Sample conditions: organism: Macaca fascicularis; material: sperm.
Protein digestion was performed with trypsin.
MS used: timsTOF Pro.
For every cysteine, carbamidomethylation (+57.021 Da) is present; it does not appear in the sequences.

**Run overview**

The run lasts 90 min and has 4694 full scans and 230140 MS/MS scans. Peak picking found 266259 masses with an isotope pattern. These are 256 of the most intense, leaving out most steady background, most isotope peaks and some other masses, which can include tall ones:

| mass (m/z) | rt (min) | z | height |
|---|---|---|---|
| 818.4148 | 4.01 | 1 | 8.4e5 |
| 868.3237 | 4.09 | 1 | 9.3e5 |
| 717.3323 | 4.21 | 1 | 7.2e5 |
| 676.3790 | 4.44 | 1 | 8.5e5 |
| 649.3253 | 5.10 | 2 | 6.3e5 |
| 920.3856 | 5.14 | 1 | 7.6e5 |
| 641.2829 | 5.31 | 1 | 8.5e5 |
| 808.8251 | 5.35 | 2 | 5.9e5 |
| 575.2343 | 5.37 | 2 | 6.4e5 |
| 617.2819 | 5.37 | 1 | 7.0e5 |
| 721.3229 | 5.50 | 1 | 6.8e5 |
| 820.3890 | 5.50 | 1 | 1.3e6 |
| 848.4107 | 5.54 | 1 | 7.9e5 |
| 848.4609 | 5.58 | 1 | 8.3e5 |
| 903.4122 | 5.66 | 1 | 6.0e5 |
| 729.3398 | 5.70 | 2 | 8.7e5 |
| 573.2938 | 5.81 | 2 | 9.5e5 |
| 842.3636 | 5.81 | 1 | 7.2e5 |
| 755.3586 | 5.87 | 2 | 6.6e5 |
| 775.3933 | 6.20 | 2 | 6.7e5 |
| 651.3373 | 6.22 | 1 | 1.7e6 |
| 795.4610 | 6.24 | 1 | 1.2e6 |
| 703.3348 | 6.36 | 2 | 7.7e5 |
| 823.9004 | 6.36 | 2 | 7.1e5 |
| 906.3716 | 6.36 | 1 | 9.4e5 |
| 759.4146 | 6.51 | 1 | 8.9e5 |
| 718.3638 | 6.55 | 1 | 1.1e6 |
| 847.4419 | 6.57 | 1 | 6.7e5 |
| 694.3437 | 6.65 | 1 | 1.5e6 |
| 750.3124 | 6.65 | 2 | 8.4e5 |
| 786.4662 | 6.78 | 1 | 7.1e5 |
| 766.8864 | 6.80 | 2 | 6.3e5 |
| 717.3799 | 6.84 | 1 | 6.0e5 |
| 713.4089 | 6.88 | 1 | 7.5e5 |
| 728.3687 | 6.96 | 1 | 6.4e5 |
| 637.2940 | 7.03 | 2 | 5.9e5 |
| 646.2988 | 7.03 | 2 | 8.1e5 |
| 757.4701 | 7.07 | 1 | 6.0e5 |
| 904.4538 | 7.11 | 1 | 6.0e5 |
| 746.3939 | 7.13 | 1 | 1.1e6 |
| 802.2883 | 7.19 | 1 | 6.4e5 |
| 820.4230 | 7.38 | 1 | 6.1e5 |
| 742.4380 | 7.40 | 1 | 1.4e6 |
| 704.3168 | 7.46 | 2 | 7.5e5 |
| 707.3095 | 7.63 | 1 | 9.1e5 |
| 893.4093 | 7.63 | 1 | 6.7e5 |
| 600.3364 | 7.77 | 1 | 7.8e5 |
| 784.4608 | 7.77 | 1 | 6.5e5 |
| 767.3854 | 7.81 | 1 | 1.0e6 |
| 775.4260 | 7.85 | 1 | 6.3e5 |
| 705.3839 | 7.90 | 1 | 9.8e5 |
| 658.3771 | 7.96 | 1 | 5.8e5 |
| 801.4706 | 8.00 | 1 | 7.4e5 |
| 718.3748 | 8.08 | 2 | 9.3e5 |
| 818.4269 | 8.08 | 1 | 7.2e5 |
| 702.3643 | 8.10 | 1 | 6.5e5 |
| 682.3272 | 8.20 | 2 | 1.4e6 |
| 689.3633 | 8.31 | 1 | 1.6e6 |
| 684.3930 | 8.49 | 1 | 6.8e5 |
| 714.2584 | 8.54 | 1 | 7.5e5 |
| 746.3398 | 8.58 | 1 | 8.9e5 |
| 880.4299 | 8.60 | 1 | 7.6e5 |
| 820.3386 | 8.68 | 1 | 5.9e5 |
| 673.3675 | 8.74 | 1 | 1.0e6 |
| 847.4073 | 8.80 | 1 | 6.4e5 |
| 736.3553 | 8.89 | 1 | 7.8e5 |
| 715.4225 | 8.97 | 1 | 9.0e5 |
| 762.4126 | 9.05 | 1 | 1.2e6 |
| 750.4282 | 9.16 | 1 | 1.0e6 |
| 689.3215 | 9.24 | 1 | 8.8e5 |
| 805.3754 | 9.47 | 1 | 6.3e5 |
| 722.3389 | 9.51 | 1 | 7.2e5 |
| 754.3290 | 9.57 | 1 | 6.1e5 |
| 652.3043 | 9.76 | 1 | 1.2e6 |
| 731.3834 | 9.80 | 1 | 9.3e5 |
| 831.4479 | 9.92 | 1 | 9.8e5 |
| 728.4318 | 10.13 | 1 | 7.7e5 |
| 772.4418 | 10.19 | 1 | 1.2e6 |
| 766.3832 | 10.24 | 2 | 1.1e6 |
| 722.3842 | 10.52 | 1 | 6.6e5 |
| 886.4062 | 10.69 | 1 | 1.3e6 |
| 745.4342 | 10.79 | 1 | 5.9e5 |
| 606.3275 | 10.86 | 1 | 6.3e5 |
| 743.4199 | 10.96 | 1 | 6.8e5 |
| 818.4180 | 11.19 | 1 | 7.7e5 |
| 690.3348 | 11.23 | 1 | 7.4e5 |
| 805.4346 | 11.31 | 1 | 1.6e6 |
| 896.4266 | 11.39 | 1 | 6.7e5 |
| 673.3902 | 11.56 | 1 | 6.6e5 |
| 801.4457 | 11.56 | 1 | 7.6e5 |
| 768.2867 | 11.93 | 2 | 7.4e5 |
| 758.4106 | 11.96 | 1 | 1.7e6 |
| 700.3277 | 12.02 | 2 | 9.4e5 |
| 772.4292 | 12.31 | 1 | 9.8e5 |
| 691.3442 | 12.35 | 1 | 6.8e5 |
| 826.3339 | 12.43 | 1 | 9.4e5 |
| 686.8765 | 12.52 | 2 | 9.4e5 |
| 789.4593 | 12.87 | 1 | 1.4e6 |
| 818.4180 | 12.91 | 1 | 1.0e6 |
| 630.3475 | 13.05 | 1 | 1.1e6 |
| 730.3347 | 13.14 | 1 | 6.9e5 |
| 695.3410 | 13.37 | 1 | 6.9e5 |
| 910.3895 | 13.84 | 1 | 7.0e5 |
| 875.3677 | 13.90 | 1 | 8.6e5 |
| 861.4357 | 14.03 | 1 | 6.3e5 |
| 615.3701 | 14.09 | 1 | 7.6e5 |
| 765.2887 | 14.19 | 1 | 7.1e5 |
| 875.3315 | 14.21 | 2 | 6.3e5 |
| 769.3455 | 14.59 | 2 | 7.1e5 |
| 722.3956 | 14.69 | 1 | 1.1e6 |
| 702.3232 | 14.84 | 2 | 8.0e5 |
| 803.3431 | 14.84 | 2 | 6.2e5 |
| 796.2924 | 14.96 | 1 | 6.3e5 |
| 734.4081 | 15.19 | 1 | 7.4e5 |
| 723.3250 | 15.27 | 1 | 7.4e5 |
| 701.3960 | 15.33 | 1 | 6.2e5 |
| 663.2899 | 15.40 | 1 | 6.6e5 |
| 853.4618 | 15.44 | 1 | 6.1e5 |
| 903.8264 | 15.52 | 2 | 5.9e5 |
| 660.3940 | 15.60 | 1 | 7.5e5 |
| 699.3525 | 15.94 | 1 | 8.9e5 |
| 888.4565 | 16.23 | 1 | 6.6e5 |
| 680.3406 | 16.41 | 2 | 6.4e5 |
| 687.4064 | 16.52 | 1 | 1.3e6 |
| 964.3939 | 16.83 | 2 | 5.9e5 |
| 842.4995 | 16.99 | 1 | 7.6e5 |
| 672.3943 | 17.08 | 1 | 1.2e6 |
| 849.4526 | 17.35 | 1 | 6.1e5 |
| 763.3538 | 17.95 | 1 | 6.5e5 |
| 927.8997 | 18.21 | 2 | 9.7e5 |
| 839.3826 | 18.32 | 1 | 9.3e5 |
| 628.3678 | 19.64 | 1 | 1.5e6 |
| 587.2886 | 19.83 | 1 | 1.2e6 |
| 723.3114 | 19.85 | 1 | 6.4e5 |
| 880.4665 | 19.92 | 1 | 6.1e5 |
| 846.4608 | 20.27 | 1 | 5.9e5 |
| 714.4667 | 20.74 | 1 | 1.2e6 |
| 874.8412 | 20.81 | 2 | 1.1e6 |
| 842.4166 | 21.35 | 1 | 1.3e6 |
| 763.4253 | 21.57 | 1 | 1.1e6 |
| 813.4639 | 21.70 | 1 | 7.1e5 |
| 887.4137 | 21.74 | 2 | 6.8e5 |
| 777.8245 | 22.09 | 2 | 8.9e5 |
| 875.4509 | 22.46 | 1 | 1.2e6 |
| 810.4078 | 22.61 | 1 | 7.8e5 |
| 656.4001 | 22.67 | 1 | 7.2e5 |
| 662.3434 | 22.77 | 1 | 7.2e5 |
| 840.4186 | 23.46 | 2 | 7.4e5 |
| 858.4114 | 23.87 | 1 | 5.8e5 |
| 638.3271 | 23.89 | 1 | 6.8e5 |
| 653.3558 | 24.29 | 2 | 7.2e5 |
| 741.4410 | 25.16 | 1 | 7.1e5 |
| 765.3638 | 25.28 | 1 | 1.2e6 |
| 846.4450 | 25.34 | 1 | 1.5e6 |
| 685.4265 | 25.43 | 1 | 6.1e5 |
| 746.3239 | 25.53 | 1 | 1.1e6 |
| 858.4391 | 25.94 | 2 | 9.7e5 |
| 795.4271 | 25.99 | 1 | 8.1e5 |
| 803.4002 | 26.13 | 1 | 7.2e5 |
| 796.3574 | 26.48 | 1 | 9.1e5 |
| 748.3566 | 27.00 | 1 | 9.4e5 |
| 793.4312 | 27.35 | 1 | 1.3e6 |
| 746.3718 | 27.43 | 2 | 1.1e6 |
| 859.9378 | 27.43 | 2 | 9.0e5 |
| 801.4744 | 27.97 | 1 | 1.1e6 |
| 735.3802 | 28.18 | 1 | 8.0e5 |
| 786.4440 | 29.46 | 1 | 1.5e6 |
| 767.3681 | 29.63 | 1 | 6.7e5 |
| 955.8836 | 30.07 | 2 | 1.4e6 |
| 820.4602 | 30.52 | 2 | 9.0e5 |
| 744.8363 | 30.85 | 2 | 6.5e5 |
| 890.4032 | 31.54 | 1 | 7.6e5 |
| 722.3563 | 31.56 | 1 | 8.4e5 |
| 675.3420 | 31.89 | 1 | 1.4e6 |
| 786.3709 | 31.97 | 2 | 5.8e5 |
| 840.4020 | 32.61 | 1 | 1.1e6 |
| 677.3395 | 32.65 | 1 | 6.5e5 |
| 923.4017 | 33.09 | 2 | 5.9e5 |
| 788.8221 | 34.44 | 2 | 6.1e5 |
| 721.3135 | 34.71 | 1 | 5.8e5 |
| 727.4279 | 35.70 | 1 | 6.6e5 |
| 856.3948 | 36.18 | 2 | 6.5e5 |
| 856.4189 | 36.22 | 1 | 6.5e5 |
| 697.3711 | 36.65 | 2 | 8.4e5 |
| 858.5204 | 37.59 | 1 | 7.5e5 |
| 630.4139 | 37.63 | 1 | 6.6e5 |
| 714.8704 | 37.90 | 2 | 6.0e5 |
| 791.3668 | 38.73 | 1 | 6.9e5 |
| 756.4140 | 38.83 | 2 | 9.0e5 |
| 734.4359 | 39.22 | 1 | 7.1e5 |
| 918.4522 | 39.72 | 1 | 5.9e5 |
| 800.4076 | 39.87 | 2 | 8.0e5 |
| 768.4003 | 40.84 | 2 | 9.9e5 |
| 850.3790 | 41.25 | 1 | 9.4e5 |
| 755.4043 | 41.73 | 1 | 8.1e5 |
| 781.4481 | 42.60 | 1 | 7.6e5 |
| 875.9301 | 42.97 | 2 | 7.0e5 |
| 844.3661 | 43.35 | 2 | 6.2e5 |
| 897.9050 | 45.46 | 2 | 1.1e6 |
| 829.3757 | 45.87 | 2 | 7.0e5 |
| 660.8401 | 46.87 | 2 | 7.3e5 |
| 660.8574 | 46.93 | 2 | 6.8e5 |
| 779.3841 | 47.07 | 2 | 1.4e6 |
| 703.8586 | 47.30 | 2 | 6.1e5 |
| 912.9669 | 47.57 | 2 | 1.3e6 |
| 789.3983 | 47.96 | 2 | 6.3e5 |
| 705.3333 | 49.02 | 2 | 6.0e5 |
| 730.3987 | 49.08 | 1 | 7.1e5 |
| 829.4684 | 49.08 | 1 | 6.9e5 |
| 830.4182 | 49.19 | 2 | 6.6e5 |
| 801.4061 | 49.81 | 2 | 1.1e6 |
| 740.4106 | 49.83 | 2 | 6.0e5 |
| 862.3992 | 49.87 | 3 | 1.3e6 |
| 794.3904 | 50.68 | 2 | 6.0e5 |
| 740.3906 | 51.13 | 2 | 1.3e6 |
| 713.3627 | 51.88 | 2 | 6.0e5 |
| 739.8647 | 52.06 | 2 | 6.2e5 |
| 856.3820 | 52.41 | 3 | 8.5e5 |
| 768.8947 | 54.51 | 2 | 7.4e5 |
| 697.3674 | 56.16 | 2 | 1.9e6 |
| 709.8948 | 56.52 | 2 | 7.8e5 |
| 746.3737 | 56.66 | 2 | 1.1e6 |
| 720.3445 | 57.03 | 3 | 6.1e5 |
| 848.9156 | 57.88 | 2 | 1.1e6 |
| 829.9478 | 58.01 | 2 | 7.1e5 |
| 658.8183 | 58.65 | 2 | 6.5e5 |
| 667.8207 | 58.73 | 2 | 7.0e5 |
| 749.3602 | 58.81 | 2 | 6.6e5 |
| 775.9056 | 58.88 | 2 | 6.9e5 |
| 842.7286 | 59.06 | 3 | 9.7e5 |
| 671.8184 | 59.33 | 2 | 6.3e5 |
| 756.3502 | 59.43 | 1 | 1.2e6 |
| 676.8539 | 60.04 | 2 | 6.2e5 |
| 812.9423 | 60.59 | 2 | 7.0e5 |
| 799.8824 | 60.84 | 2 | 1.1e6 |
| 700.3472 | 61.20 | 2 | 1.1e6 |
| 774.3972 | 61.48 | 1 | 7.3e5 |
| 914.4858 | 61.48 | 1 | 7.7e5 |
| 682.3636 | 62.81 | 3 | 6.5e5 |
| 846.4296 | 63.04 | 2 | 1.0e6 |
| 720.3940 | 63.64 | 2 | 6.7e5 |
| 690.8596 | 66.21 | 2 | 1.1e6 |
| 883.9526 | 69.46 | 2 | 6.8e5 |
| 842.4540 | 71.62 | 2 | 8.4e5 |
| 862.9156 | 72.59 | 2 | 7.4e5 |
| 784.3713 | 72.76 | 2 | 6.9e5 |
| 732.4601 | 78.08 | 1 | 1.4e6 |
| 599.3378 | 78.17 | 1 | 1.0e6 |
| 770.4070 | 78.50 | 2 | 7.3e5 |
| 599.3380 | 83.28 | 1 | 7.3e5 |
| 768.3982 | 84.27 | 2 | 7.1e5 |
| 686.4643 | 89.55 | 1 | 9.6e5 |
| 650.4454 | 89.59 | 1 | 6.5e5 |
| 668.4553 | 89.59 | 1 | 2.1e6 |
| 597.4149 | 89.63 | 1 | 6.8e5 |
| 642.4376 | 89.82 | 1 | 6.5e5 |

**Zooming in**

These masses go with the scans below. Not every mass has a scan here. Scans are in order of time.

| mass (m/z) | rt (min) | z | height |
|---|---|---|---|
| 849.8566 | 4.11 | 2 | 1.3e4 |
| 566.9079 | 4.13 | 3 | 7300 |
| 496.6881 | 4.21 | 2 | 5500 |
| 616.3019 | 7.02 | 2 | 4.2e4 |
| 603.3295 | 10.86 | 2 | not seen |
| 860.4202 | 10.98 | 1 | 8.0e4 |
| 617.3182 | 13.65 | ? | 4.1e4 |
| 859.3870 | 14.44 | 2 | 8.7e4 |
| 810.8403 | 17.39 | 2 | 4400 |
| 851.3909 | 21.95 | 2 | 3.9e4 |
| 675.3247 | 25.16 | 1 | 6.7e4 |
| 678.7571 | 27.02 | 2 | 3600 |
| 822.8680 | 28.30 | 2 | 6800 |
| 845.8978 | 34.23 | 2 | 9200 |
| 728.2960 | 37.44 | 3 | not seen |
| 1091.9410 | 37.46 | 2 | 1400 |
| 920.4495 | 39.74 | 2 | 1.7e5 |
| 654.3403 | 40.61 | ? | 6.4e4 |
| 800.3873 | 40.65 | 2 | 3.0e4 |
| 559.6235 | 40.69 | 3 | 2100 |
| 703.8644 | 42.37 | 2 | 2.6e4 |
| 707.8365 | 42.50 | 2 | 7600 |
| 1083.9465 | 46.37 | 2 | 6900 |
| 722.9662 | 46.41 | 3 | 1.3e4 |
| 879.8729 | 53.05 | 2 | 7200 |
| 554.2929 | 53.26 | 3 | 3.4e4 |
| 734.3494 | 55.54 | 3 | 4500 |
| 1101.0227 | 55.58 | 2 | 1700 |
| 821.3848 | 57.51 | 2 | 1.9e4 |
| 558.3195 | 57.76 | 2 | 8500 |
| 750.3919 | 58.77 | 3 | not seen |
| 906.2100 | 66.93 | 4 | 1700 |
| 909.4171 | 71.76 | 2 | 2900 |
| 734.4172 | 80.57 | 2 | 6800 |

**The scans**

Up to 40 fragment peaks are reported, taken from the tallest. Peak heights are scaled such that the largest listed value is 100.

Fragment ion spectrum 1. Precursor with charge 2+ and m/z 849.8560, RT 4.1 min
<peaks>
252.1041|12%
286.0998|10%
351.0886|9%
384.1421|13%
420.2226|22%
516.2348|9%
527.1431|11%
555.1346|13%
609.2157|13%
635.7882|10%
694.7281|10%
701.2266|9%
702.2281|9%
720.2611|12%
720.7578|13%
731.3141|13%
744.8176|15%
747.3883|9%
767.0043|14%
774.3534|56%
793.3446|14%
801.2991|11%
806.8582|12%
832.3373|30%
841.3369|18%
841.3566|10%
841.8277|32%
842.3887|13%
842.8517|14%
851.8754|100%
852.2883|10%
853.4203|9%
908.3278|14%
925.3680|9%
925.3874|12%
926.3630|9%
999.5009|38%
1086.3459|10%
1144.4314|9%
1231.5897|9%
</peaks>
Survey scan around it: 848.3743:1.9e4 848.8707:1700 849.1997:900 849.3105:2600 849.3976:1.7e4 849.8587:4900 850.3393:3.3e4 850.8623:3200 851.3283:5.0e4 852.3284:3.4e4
Call: NHCCQPKPPCCIK (55%); something unlisted (45%)
Peak identities: b2 (252.1041), a3 (384.1421), y3 (420.2226), b4-NH3 (555.1346), y10-NH3++ (635.7882), b11++ (720.2611), b11++ 13C (720.7578), y6 (774.3534), parent-NH3++ (841.3566), b7-NH3 (908.3278), b7 (925.3680), b7 13C (926.3630), y8 (999.5009)

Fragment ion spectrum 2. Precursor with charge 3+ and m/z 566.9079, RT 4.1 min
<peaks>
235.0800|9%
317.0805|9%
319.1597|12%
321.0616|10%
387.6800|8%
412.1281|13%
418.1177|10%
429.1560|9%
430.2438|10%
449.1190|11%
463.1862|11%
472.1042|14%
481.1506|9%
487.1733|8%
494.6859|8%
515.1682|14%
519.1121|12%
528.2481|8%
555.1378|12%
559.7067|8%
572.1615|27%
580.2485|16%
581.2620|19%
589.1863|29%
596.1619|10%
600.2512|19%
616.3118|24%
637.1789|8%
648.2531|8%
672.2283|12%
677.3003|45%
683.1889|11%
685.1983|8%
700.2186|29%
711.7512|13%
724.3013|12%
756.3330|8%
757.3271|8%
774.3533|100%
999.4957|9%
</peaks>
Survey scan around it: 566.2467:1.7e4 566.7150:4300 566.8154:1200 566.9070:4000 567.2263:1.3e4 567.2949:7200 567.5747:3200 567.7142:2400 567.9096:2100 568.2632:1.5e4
Call: NHCCQPKPPCCIK (90%)
Peak identities: b2-NH3 (235.0800), int. CC (321.0616), y6++ (387.6800), int. PCC (418.1177), int. CCQ (449.1190), b7++ (463.1862), int. PPCC (515.1682), b4-NH3 (555.1378), b4 (572.1615), y4 (580.2485), a5 (672.2283), y5 (677.3003), b5-NH3 (683.1889), b5 (700.2186), b11-NH3++ (711.7512), y11++ (724.3013), y6-NH3 (757.3271), y6 (774.3533), y8 (999.4957)

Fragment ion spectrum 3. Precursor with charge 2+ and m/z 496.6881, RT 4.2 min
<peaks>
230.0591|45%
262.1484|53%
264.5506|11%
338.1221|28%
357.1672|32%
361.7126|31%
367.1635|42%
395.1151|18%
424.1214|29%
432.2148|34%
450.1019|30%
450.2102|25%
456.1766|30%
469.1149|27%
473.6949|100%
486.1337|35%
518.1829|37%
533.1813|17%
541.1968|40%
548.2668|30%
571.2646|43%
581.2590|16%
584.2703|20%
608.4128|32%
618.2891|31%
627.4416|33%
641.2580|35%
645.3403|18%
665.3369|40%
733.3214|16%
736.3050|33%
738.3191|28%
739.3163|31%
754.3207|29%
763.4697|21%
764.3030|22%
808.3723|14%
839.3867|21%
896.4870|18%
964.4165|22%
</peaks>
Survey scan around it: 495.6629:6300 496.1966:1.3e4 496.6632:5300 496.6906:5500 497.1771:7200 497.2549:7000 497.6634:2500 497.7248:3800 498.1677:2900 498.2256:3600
Call: unknown

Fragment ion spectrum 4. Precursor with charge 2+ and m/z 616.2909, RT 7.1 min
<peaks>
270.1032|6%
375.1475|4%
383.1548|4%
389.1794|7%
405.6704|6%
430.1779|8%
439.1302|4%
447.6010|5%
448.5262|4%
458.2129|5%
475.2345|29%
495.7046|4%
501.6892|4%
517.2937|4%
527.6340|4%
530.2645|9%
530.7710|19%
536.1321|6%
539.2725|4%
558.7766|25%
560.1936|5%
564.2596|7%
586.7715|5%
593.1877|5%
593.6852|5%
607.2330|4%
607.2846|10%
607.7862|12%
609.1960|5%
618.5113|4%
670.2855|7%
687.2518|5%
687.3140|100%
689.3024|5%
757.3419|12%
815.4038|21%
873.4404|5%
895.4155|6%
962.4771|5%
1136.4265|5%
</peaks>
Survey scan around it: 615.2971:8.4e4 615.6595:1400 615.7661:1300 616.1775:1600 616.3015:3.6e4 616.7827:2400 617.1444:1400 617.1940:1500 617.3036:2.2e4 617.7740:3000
Call: DGPFKPDHYR (99%)
Peak identities: b3 (270.1032), y3-NH3 (458.2129), y3 (475.2345), y8++ (530.2645), y9++ (558.7766), parent-H2O++ (607.2846), parent-H2O++ 13C (607.7862), y5-NH3 (670.2855), y5 (687.3140), b7 (757.3419), y6 (815.4038), y7 (962.4771)

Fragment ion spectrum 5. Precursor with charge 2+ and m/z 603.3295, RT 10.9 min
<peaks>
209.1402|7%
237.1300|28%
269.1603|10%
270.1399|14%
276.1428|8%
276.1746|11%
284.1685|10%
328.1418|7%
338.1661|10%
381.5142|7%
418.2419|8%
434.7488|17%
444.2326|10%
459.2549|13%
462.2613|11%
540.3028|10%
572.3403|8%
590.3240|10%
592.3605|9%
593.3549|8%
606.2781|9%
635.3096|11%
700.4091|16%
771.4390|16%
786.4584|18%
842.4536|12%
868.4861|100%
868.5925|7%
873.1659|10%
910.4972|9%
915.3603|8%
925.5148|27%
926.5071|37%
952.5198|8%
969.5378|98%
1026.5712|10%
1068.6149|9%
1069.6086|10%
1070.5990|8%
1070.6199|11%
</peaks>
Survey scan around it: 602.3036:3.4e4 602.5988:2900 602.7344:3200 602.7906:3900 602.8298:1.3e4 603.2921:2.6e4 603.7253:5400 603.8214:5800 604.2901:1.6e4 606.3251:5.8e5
Call: HVTPAQIVNAR (90%)
Peak identities: a2 (209.1402), b2 (237.1300), int. TPA (270.1399), y8++ (434.7488), y4 (459.2549), y5 (572.3403), y6 (700.4091), y7 (771.4390), y8 (868.4861), y9-NH3 (952.5198), y9 (969.5378), y10 (1068.6149)

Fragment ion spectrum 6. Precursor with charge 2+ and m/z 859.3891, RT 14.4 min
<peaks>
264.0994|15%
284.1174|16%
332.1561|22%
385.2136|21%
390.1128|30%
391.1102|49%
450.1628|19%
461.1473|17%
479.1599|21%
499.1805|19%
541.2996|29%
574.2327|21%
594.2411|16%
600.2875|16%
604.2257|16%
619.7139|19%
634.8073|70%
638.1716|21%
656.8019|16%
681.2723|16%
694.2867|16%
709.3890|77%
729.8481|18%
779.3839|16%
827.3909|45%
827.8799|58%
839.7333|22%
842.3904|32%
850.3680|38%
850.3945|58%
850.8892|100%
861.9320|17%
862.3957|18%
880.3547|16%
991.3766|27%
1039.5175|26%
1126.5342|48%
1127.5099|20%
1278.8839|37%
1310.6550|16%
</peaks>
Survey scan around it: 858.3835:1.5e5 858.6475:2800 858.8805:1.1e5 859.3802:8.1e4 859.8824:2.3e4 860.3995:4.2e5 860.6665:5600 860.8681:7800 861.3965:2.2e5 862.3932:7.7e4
Call: EMM[+15.9949]ALSDNTPAGVTHK (60%); EM[+15.9949]MALSDNTPAGVTHK (25%)
The peaks do not settle the modification site.
Peak identities, taking the likeliest candidate: y3 (385.2136), b3-H2O (390.1128), b4-H2O (461.1473), b4 (479.1599), y5 (541.2996), b5-H2O (574.2327), y7 (709.3890), parent-CH4SO++ (827.3909), b9-H2O (991.3766), y10 (1039.5175), y11 (1126.5342), y13 (1310.6550)

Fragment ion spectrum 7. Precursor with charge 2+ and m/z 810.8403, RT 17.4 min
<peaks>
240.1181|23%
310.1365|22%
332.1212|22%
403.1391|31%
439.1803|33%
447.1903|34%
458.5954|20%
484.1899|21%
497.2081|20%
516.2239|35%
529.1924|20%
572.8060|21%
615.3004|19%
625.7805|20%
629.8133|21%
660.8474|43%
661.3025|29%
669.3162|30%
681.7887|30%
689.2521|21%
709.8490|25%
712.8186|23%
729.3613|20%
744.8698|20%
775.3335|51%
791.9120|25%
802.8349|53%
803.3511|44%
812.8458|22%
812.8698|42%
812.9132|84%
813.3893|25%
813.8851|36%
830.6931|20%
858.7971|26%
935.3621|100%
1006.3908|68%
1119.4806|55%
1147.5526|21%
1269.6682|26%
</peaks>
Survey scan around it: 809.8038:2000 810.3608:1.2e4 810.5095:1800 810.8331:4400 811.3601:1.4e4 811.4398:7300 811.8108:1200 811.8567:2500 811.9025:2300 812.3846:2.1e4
Call: VADSELACEQAHQY (90%)
Peak identities: y2 (310.1365), y3 (447.1903), b6 (615.3004), y6 (775.3335), y7 (935.3621), y8 (1006.3908), y9 (1119.4806)

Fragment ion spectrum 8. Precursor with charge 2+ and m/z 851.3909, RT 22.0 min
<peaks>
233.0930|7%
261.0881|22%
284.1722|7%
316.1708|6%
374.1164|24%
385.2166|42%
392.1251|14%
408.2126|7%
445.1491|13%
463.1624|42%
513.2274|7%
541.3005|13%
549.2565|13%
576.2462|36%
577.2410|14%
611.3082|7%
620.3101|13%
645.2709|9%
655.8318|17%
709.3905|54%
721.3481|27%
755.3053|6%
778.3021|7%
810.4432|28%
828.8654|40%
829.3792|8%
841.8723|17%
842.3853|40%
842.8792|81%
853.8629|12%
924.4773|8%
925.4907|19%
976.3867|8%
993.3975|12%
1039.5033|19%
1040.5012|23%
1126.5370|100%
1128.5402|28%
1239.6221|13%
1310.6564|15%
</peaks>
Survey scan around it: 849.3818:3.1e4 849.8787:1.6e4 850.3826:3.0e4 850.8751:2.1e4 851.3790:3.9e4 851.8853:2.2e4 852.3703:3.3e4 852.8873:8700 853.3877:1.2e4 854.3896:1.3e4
Call: EMMALSDNTPAGVTHK (99%)
Peak identities: a2 (233.0930), b2 (261.0881), y2 (284.1722), b3-H2O (374.1164), y3 (385.2166), b3 (392.1251), b4-H2O (445.1491), b4 (463.1624), y5 (541.3005), b5 (576.2462), y12-H2O++ (611.3082), y12++ (620.3101), b6-H2O (645.2709), y13++ (655.8318), y7 (709.3905), y14++ (721.3481), b7 (778.3021), y8 (810.4432), parent-H2O++ (842.3853), parent-NH3++ (842.8792), y9 (924.4773), b9 (993.3975), y10 (1039.5033), y10 13C (1040.5012), y11 (1126.5370), y12 (1239.6221), y13 (1310.6564)

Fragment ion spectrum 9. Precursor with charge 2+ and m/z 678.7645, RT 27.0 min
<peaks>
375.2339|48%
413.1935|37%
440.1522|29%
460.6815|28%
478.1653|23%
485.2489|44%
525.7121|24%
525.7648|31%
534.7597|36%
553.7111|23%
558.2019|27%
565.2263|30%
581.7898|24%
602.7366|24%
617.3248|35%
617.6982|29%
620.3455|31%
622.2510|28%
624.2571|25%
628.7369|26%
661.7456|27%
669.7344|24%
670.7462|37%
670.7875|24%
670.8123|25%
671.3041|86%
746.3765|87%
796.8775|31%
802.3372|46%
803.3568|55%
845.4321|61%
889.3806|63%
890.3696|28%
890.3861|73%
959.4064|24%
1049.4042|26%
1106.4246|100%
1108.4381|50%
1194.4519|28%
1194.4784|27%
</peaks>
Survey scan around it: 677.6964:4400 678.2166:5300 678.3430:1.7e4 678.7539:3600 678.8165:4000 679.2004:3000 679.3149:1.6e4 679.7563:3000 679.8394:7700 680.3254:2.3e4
Call: YSGCSMGEYFR (99%)
Peak identities: y3 (485.2489), y9++ (553.7111), y5 (671.3041), y6 (802.3372), y7 (889.3806), y8 (1049.4042), y9 (1106.4246)

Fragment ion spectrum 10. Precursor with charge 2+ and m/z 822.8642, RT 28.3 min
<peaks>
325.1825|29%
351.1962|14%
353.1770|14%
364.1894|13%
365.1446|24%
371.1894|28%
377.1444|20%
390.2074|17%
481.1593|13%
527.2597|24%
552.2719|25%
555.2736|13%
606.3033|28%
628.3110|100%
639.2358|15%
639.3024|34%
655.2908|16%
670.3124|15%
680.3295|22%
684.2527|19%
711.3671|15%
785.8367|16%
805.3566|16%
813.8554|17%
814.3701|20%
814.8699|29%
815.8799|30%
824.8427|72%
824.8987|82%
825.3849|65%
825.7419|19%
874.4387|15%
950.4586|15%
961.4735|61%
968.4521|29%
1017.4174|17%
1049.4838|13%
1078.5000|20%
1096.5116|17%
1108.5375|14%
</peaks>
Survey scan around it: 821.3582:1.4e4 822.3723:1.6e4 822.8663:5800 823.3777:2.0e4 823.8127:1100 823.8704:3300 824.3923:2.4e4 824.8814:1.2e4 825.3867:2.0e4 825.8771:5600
Call: GSYNDFSFVTHTNR (90%)
Peak identities: y3 (390.2074), y4 (527.2597), y5 (628.3110), b6 (684.2527), y13-NH3++ (785.8367), parent-H2O++ (813.8554), y7 (874.4387), y8 (961.4735), b9 (1017.4174), y9 (1108.5375)

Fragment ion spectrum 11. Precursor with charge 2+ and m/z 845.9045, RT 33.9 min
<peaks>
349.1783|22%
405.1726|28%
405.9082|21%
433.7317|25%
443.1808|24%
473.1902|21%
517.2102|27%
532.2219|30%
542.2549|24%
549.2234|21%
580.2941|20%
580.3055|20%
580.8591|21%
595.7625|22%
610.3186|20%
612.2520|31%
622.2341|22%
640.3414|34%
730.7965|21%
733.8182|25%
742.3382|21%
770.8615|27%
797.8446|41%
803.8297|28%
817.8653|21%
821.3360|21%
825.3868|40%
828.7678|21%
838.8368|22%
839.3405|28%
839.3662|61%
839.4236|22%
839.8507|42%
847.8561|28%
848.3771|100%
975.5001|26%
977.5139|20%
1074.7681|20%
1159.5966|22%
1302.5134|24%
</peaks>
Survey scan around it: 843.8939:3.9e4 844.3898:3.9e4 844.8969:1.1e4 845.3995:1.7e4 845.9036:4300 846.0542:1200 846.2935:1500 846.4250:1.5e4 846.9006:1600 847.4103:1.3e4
Call: SDISEPSPESSILSSR (45%); something unlisted (55%)
Peak identities: y3 (349.1783), b5 (532.2219), y11++ (580.3055), y9 (975.5001), y11 (1159.5966)

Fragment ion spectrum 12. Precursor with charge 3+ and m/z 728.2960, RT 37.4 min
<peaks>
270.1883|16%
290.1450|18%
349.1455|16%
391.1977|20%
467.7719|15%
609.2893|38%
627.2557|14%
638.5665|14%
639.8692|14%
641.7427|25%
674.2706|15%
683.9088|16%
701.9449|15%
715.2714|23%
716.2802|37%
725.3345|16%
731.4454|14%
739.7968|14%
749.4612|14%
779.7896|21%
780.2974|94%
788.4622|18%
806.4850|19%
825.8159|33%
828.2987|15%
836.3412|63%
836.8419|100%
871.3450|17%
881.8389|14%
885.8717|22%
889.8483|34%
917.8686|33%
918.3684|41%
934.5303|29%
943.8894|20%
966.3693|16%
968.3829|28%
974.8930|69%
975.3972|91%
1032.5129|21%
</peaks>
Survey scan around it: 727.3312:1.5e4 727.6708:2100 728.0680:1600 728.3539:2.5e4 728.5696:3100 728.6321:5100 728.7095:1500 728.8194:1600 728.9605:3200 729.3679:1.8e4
Call: SFNYIEFHCNM[+15.9949]DGYVDR (99%)
Peak identities: y2 (290.1450), b3 (349.1455), y5 (609.2893), y10++ (641.7427), y11++ (715.2714), y12++ (779.7896), y13++ (836.3412), y13++ 13C (836.8419), y7 (871.3450), y14-CH4SO++ (885.8717), y14++ (917.8686), y14++ 13C (918.3684), y15-NH3++ (966.3693), y8-NH3 (968.3829), y15++ (974.8930), y15++ 13C (975.3972)

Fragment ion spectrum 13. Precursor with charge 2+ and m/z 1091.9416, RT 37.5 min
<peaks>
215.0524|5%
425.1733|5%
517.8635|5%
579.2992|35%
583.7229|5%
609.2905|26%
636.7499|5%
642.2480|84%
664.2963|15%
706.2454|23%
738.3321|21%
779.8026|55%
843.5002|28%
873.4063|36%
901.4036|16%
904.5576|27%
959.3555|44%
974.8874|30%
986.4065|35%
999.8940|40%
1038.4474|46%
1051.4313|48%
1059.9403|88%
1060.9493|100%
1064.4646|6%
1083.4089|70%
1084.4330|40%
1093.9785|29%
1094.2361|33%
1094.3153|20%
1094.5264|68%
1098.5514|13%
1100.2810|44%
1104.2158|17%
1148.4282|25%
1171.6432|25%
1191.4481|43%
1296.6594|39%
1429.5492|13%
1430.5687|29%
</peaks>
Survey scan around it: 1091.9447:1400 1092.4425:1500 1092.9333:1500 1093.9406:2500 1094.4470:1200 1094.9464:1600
Same neutral mass as scan 12, at another charge and at about the same time. Recurring here: that scan's y5, y12++ and y15++.
Call: SFNYIEFHCNM[+15.9949]DGYVDR (90%)
Peak identities: y5 (609.2905), y12++ (779.8026), a7 (873.4063), b7 (901.4036), y15++ (974.8874), b8 (1038.4474), parent-CH4SO++ (1059.9403), parent-NH3++ (1083.4089), y11 (1429.5492)

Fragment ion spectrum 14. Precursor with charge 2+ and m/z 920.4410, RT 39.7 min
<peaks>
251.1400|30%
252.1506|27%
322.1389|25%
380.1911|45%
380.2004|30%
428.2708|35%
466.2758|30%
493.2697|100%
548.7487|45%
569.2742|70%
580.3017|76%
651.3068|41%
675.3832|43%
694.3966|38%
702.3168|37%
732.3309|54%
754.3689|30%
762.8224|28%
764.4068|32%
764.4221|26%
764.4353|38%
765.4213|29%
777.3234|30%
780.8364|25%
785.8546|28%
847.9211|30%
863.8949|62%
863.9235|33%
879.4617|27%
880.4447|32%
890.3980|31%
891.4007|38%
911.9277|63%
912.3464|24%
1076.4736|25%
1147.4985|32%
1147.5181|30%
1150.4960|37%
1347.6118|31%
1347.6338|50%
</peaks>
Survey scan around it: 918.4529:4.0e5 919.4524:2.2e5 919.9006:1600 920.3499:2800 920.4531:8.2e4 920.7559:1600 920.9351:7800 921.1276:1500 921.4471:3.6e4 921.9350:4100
Call: IHEISLADAGTYYCVK (99%)
Peak identities: int. GTY (322.1389), b3 (380.1911), b4 (493.2697), y4 (569.2742), b5 (580.3017), b6-H2O (675.3832), y5 (732.3309), b7 (764.4353), y15++ (863.8949), b8 (879.4617), y7 (890.3980), parent-NH3++ (911.9277), y9 (1076.4736), y10 (1147.5181), y12 (1347.6338)

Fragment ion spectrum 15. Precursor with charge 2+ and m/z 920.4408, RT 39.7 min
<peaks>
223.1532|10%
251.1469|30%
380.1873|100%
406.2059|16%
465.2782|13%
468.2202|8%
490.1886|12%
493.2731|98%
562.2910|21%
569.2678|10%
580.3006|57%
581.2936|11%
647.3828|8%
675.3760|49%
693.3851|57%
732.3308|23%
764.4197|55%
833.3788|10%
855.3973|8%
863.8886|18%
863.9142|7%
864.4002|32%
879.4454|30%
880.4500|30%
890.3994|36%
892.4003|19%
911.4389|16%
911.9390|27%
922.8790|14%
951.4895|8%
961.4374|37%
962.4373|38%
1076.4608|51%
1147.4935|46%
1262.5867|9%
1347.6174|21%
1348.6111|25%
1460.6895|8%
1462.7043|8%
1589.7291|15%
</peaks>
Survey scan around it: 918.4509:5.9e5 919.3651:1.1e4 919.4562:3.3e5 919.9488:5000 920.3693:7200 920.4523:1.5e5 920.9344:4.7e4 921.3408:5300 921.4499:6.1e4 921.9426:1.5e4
Same precursor as scan 14 and at about the same time. The peaks in common include that scan's b8, y4, y5, y7, y9, y10, y12 and y15++.
Call: IHEISLADAGTYYCVK (99%)
Peak identities: a2 (223.1532), b2 (251.1469), b3 (380.1873), y3 (406.2059), a4 (465.2782), b4 (493.2731), b5-H2O (562.2910), y4 (569.2678), b5 (580.3006), b6-H2O (675.3760), b6 (693.3851), y5 (732.3308), b7 (764.4197), y6 (833.3788), y15++ (863.8886), b8 (879.4454), b8 13C (880.4500), y7 (890.3994), parent-H2O++ (911.4389), parent-H2O++ 13C (911.9390), y8 (961.4374), y8 13C (962.4373), y9 (1076.4608), y10 (1147.4935), y12 (1347.6174), y12 13C (1348.6111), y13 (1460.6895), y14 (1589.7291)

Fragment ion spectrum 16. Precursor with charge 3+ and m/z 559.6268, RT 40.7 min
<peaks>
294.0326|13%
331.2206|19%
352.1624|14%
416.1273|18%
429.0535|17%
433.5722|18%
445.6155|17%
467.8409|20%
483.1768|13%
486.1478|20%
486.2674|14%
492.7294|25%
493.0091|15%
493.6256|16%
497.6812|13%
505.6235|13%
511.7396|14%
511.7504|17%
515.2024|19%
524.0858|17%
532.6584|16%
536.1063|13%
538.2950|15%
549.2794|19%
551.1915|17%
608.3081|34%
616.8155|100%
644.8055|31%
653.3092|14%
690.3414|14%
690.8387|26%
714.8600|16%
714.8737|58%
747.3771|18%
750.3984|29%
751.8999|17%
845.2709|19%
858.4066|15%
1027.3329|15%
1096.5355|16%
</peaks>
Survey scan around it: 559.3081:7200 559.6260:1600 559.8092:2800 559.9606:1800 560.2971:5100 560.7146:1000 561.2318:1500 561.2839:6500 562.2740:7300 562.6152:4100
Call: IALM[+15.9949]PLFQAETDRR (90%)
Peak identities: y2 (331.2206), y8++ (511.7504), parent-CH4SO+++ (538.2950), y10-NH3++ (608.3081), y10++ (616.8155), y11++ (690.3414), y6 (747.3771), b13++ (751.8999), y7-NH3 (858.4066)

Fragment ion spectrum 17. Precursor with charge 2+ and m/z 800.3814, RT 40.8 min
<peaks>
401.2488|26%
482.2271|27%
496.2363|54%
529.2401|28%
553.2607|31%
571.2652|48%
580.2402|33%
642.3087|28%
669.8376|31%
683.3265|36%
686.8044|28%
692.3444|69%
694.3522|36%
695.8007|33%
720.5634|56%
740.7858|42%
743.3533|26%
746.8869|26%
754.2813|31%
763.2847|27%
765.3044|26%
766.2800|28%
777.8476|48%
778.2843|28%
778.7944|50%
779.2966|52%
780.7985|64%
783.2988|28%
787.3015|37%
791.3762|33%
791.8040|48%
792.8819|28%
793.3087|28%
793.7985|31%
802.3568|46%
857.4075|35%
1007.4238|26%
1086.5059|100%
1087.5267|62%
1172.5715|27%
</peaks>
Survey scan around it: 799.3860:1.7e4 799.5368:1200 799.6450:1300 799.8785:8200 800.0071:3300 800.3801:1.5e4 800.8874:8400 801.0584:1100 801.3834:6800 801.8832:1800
Call: TDPSLGATSASFNFGK (90%)
Peak identities: b5-H2O (496.2363), b6-H2O (553.2607), b6 (571.2652), b7 (642.3087), y14-H2O++ (683.3265), y14++ (692.3444), b8 (743.3533), parent-H2O++ (791.3762), y8 (857.4075), y11 (1086.5059)

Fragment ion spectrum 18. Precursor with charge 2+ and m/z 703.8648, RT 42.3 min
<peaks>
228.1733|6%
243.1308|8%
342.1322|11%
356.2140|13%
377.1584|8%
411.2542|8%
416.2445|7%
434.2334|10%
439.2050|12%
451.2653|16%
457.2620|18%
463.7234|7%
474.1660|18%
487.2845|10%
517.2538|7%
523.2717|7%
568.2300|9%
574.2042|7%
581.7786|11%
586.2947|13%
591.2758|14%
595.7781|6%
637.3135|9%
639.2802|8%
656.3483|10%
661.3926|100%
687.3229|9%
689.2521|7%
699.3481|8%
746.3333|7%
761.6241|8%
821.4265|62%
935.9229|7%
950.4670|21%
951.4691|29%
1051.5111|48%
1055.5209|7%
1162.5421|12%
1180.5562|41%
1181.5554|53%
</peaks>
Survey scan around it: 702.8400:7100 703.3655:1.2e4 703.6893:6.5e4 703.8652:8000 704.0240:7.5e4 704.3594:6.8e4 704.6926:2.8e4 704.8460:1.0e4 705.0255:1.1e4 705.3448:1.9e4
Call: LLETECPLYIR (99%)
Peak identities: int. LE (243.1308), b3 (356.2140), y3-NH3 (434.2334), y3 (451.2653), b4 (457.2620), int. PLYI (487.2845), y8-H2O++ (517.2538), y9-H2O++ (581.7786), y5 (661.3926), b6 (746.3333), y6 (821.4265), y7 (950.4670), y8 (1051.5111), y9-H2O (1162.5421), y9 (1180.5562), y9 13C (1181.5554)

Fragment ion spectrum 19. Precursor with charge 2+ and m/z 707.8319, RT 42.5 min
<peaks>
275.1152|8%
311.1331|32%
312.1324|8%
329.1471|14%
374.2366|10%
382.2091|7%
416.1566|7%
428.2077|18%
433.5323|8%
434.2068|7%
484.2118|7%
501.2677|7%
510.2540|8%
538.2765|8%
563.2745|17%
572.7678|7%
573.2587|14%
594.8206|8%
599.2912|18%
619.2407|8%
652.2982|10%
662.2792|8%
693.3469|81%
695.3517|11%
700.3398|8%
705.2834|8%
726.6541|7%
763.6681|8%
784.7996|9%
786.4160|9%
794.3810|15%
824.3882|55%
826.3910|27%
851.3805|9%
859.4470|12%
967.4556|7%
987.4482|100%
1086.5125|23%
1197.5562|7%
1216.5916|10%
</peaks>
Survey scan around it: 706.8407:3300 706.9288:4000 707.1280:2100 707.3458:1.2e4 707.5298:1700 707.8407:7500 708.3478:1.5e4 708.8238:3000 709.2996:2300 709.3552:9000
Call: EAQVYMGDFNLK (90%)
Peak identities: b3-H2O (311.1331), b3 (329.1471), y3 (374.2366), b4 (428.2077), b5-H2O (573.2587), y6 (693.3469), b6-NH3 (705.2834), y7 (824.3882), y8 (987.4482), y9 (1086.5125), y10-NH3 (1197.5562)

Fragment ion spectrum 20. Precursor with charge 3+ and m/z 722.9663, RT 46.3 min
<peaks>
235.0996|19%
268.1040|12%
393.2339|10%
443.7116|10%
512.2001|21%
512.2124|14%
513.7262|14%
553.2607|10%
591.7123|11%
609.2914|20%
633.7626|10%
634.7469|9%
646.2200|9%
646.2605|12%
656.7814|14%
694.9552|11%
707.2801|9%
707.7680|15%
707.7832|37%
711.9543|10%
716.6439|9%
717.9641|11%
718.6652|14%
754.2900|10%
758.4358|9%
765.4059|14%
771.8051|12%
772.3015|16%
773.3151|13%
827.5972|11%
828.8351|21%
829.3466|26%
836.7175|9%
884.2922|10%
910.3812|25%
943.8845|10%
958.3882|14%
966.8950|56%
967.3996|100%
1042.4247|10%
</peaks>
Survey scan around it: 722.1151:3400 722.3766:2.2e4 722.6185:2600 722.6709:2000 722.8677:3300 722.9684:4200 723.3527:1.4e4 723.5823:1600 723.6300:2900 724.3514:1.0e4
Against scan 12, the neutral mass is about 15.99 Da lighter. Recurring here: that scan's y5. Moved by the same mass, divided by the ion's charge: that scan's y10++ to 633.7626, y11++ to 707.2801, y12++ to 771.8051, y15++ to 966.8950.
Call: SFNYIEFHCNMDGYVDR (90%)
Peak identities: b4 (512.2124), int. YIEF (553.2607), y5 (609.2914), y10++ (633.7626), b10++ (656.7814), y11++ (707.2801), y12++ (771.8051), y12++ 13C (772.3015), y15-NH3++ (958.3882), y15++ (966.8950), y15++ 13C (967.3996)

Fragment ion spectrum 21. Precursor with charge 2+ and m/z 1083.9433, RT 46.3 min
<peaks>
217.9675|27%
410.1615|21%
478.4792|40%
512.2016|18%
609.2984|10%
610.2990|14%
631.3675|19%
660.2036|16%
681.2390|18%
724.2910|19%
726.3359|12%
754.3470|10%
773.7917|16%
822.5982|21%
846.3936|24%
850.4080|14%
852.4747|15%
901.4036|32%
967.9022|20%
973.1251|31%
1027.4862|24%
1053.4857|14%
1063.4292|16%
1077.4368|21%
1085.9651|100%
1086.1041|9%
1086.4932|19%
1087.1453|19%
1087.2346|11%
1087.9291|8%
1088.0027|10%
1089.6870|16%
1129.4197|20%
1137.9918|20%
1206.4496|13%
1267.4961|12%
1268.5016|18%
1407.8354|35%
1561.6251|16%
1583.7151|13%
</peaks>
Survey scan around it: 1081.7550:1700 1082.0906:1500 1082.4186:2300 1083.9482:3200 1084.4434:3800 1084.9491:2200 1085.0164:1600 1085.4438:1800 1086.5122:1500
Call: SFNYIEFHCNMDGYVDR (90%)
Peak identities: y5 (609.2984), b6 (754.3470), b7 (901.4036), y9 (1129.4197)

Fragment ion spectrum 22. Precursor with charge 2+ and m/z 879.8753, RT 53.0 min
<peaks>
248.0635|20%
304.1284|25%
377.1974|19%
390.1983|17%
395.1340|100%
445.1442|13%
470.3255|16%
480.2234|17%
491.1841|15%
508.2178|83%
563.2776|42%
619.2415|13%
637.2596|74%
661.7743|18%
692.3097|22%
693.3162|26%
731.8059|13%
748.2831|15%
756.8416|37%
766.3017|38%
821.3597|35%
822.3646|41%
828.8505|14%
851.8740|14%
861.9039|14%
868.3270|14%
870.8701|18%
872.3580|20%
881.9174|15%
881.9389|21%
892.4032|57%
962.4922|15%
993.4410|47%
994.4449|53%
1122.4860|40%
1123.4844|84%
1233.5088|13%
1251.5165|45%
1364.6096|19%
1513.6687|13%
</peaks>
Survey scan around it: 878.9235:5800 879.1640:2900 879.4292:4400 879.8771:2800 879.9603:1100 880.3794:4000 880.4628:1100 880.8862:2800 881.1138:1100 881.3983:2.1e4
Call: SCFLEETAEEWTEK (99%)
Peak identities: y3 (377.1974), int. FLE (390.1983), b3 (395.1340), a4 (480.2234), b4 (508.2178), y4 (563.2776), b5 (637.2596), b6-H2O (748.2831), b6 (766.3017), y6 (821.3597), parent-H2O++ (870.8701), y7 (892.4032), y8 (993.4410), y8 13C (994.4449), y9 (1122.4860), y10-H2O (1233.5088), y10 (1251.5165), y11 (1364.6096)

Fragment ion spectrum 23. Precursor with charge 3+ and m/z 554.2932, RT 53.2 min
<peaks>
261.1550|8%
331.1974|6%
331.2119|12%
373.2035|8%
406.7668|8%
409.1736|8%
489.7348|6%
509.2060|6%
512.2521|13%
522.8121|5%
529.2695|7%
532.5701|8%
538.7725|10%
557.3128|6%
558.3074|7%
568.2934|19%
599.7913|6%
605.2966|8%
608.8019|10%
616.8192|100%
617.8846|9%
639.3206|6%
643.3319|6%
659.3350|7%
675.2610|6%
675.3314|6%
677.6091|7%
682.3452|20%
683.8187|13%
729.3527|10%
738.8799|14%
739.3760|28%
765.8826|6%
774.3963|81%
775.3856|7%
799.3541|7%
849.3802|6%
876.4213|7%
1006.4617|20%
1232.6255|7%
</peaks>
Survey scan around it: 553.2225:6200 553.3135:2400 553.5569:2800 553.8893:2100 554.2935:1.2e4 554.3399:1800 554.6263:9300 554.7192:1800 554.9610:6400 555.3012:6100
Call: IALMPLFQAETDRR (90%)
Peak identities: y9++ (568.2934), y10++ (616.8192), y11++ (682.3452), y6-H2O (729.3527), y12++ (738.8799), y13-NH3++ (765.8826), y13++ (774.3963), y10 (1232.6255)

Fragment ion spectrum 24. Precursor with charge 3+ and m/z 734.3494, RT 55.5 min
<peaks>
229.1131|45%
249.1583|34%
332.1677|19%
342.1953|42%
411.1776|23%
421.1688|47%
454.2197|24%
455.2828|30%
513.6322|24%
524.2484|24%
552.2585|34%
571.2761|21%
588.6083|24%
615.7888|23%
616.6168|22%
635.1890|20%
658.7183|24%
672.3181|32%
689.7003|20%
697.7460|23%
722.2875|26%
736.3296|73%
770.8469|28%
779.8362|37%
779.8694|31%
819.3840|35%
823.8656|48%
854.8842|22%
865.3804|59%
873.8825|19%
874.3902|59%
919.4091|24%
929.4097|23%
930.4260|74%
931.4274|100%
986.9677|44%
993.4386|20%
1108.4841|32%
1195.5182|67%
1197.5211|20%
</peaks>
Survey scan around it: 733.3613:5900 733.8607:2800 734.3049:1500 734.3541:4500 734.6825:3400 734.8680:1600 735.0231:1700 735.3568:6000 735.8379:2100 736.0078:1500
Call: DLLLTSSYLSDSSFTGEHTK (99%)
Peak identities: b2 (229.1131), b3 (342.1953), b4 (455.2828), y5 (571.2761), y6 (672.3181), y13++ (736.3296), y14-H2O++ (770.8469), y14++ (779.8362), y7 (819.3840), y16-NH3++ (865.3804), y16++ (873.8825), y17++ (930.4260), y18++ (986.9677), y9 (993.4386), y10 (1108.4841), y11 (1195.5182)

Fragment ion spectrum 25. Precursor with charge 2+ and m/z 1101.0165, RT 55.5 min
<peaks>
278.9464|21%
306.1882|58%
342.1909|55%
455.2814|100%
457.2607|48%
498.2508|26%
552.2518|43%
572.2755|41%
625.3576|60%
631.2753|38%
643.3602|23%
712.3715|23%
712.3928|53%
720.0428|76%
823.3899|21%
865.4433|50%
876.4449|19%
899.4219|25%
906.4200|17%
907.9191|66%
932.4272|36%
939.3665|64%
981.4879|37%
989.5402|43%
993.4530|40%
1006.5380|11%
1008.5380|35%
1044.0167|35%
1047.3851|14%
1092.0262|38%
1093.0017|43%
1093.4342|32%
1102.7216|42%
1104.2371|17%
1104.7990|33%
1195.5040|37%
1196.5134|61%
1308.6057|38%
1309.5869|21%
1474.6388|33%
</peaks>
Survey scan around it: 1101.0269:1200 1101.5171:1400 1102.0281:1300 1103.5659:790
Same neutral mass as scan 24, at another charge and at about the same time. Recurring here: scan 24's b4, y9 and y11.
Call: DLLLTSSYLSDSSFTGEHTK (90%)
Peak identities: b4 (455.2814), b6-H2O (625.3576), b6 (643.3602), b7-H2O (712.3715), y8 (906.4200), y9 (993.4530), b9 (1006.5380), parent-H2O++ (1092.0262), y11 (1195.5040), y12 (1308.6057)

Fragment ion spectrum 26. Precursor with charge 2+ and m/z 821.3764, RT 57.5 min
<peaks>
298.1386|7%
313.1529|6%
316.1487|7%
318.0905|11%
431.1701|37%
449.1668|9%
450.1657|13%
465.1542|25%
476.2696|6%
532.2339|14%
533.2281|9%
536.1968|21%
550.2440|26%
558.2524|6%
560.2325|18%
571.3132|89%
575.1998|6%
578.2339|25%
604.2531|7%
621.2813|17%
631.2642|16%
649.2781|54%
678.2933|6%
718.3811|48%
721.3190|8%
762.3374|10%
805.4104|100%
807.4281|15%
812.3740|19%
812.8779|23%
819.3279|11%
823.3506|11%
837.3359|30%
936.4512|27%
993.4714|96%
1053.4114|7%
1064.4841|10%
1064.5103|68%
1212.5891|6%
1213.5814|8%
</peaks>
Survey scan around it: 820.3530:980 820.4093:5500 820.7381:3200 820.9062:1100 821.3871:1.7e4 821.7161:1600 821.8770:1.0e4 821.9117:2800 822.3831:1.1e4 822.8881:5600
Call: LSDDFAGMSFPEVAR (99%)
Peak identities: b3-H2O (298.1386), b3 (316.1487), int. SDD (318.0905), b4 (431.1701), int. SDDF (465.1542), a5 (550.2440), b5-H2O (560.2325), y5 (571.3132), b5 (578.2339), a6 (621.2813), b6-H2O (631.2642), b6 (649.2781), y6 (718.3811), y13++ (721.3190), y7 (805.4104), parent-H2O++ (812.3740), parent-H2O++ 13C (812.8779), b8-H2O (819.3279), b8 (837.3359), y8 (936.4512), y9 (993.4714), y10 (1064.5103)

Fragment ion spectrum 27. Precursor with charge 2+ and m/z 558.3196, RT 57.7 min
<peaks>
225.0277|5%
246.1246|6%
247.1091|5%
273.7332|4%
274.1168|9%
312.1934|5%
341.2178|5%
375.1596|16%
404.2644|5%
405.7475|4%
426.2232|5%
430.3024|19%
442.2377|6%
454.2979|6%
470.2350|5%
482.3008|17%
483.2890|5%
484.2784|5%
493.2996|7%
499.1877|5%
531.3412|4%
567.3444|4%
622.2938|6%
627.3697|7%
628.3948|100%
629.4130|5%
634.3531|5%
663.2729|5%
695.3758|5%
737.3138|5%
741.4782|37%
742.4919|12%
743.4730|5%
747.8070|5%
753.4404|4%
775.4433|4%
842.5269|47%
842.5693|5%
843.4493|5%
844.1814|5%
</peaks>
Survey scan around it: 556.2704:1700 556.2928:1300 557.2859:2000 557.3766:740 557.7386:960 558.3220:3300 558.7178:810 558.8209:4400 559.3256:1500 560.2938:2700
Call: SWTIPTLGLK (99%)
Peak identities: a2 (246.1246), b2 (274.1168), b3 (375.1596), y4 (430.3024), b4-H2O (470.2350), y5 (531.3412), y6 (628.3948), y7 (741.4782), y8 (842.5269)

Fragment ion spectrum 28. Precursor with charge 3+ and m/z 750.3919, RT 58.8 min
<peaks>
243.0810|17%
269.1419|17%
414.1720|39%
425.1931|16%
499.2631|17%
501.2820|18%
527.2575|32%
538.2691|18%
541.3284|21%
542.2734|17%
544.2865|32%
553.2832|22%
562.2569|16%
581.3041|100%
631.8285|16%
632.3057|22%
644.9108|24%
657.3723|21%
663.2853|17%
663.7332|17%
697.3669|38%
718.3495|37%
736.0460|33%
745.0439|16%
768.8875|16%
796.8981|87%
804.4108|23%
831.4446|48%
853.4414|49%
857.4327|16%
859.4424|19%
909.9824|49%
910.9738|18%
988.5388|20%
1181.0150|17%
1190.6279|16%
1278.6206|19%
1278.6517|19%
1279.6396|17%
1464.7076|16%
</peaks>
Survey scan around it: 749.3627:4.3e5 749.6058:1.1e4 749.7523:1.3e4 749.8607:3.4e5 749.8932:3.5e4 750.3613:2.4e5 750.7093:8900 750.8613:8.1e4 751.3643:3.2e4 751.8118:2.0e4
Call: VCK[+43.0058]ILGSGISSSSVLHGMVFK (25%); [+43.0058]-VCKILGSGISSSSVLHGMVFK (10%); something unlisted (65%)
The peaks do not settle the modification site.
Peak identities, taking the likeliest candidate: b3-NH3 (414.1720), int. HGMV (425.1931), b4-NH3 (527.2575), b4 (544.2865), y5 (581.3041), b5 (657.3723), b6-NH3 (697.3669), y16++ (796.8981), y7 (831.4446), y17++ (853.4414), y18++ (909.9824), y12 (1278.6517)

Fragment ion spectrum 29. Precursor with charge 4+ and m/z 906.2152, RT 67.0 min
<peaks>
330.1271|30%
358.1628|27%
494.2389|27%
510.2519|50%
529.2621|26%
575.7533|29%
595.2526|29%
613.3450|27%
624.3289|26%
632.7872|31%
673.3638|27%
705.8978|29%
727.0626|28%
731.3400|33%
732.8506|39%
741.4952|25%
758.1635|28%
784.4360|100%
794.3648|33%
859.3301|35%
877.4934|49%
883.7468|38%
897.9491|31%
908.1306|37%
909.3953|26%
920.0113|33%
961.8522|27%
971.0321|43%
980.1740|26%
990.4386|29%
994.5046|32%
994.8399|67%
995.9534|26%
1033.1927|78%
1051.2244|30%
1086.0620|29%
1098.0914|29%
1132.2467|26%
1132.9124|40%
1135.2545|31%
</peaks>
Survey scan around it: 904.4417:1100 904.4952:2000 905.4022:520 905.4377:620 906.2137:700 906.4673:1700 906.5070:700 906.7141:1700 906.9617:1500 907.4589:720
Call: no confident match

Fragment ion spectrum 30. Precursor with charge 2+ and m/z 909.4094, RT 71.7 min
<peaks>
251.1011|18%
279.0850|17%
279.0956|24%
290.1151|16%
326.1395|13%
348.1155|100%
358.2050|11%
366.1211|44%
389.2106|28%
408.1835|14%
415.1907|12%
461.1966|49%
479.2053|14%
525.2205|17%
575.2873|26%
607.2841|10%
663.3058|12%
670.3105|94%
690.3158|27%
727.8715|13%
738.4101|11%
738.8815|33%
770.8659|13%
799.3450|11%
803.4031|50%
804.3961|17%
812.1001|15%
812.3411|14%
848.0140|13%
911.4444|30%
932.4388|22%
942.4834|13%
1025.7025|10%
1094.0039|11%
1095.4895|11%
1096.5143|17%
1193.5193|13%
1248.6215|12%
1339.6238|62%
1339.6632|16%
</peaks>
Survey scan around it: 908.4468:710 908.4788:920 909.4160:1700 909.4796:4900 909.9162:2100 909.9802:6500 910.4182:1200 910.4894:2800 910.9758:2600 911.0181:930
Call: DYSLPFYEIDWNQK (99%)
Peak identities: a2 (251.1011), b2 (279.0956), b3-H2O (348.1155), b3 (366.1211), y3 (389.2106), int. IDW (415.1907), b4-H2O (461.1966), b4 (479.2053), y4 (575.2873), y10++ (670.3105), y5 (690.3158), y6 (803.4031), y7 (932.4388), y8 (1095.4895), y10 (1339.6238)

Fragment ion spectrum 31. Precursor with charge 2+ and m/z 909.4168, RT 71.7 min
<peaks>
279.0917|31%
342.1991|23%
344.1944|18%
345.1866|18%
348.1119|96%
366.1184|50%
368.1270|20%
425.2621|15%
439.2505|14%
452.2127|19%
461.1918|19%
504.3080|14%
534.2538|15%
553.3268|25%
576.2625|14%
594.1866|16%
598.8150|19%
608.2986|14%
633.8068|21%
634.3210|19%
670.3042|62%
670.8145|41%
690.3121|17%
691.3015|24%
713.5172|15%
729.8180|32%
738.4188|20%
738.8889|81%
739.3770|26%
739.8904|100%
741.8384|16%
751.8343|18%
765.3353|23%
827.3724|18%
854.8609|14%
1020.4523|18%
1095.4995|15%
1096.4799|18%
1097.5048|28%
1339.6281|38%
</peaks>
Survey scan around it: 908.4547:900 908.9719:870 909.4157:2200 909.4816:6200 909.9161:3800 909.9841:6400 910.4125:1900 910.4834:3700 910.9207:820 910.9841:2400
Same precursor as scan 30 and at about the same time. Shared peaks include that scan's y5, y8 and y10.
Call: DYSLPFYEIDWNQK (90%)
Peak identities: b5 (576.2625), y5 (690.3121), y8 (1095.4995), y10 (1339.6281)

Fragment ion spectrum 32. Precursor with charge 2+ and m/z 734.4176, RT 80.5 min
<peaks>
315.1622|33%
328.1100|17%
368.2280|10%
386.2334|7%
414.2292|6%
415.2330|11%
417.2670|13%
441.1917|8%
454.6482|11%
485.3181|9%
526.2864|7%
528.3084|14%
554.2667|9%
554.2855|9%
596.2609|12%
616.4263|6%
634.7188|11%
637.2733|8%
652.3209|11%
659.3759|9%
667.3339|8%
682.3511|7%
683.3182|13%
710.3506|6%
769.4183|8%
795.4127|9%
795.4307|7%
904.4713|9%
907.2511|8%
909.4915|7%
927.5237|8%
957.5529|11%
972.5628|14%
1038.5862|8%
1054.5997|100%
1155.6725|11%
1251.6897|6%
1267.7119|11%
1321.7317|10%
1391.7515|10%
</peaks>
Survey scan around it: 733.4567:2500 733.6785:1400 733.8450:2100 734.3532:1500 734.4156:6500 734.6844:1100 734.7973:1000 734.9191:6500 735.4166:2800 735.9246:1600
Call: SLNVPDDILQLLK (85%); something unlisted (15%)
Peak identities: b3 (315.1622), int. PDD (328.1100), a4 (386.2334), b4 (414.2292), int. PDDI (441.1917), y8 (957.5529), y9 (1054.5997), y11 (1267.7119), b12 (1321.7317)

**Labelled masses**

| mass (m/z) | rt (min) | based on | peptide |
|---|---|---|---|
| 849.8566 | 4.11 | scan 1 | NHCCQPKPPCCIK (uncertain) |
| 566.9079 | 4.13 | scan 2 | NHCCQPKPPCCIK |
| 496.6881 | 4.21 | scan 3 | not assigned |
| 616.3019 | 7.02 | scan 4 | DGPFKPDHYR |
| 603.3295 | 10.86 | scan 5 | HVTPAQIVNAR |
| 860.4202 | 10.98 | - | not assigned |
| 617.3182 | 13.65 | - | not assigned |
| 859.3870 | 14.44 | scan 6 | EMM[+15.9949]ALSDNTPAGVTHK (site uncertain) |
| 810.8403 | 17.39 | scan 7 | VADSELACEQAHQY |
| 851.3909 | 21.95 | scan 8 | EMMALSDNTPAGVTHK |
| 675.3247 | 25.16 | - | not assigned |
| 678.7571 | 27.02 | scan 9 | YSGCSMGEYFR |
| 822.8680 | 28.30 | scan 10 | GSYNDFSFVTHTNR |
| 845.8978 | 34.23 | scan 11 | SDISEPSPESSILSSR (only a guess) |
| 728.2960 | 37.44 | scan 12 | SFNYIEFHCNM[+15.9949]DGYVDR |
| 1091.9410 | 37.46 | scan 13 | SFNYIEFHCNM[+15.9949]DGYVDR |
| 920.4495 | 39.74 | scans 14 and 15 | IHEISLADAGTYYCVK |
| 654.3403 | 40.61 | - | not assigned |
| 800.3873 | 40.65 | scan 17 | TDPSLGATSASFNFGK |
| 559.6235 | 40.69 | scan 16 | IALM[+15.9949]PLFQAETDRR |
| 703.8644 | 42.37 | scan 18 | LLETECPLYIR |
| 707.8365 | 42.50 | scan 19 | EAQVYMGDFNLK |
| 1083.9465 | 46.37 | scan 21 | SFNYIEFHCNMDGYVDR |
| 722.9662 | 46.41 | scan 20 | SFNYIEFHCNMDGYVDR |
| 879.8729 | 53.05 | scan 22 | SCFLEETAEEWTEK |
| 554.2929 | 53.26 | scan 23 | IALMPLFQAETDRR |
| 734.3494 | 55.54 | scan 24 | DLLLTSSYLSDSSFTGEHTK |
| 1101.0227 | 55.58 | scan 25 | DLLLTSSYLSDSSFTGEHTK |
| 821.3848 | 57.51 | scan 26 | LSDDFAGMSFPEVAR |
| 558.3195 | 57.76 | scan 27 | SWTIPTLGLK |
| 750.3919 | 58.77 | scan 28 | VCK[+43.0058]ILGSGISSSSVLHGMVFK (only a guess) |
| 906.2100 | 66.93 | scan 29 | not assigned |
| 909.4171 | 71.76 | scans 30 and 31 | DYSLPFYEIDWNQK |
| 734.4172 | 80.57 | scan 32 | SLNVPDDILQLLK |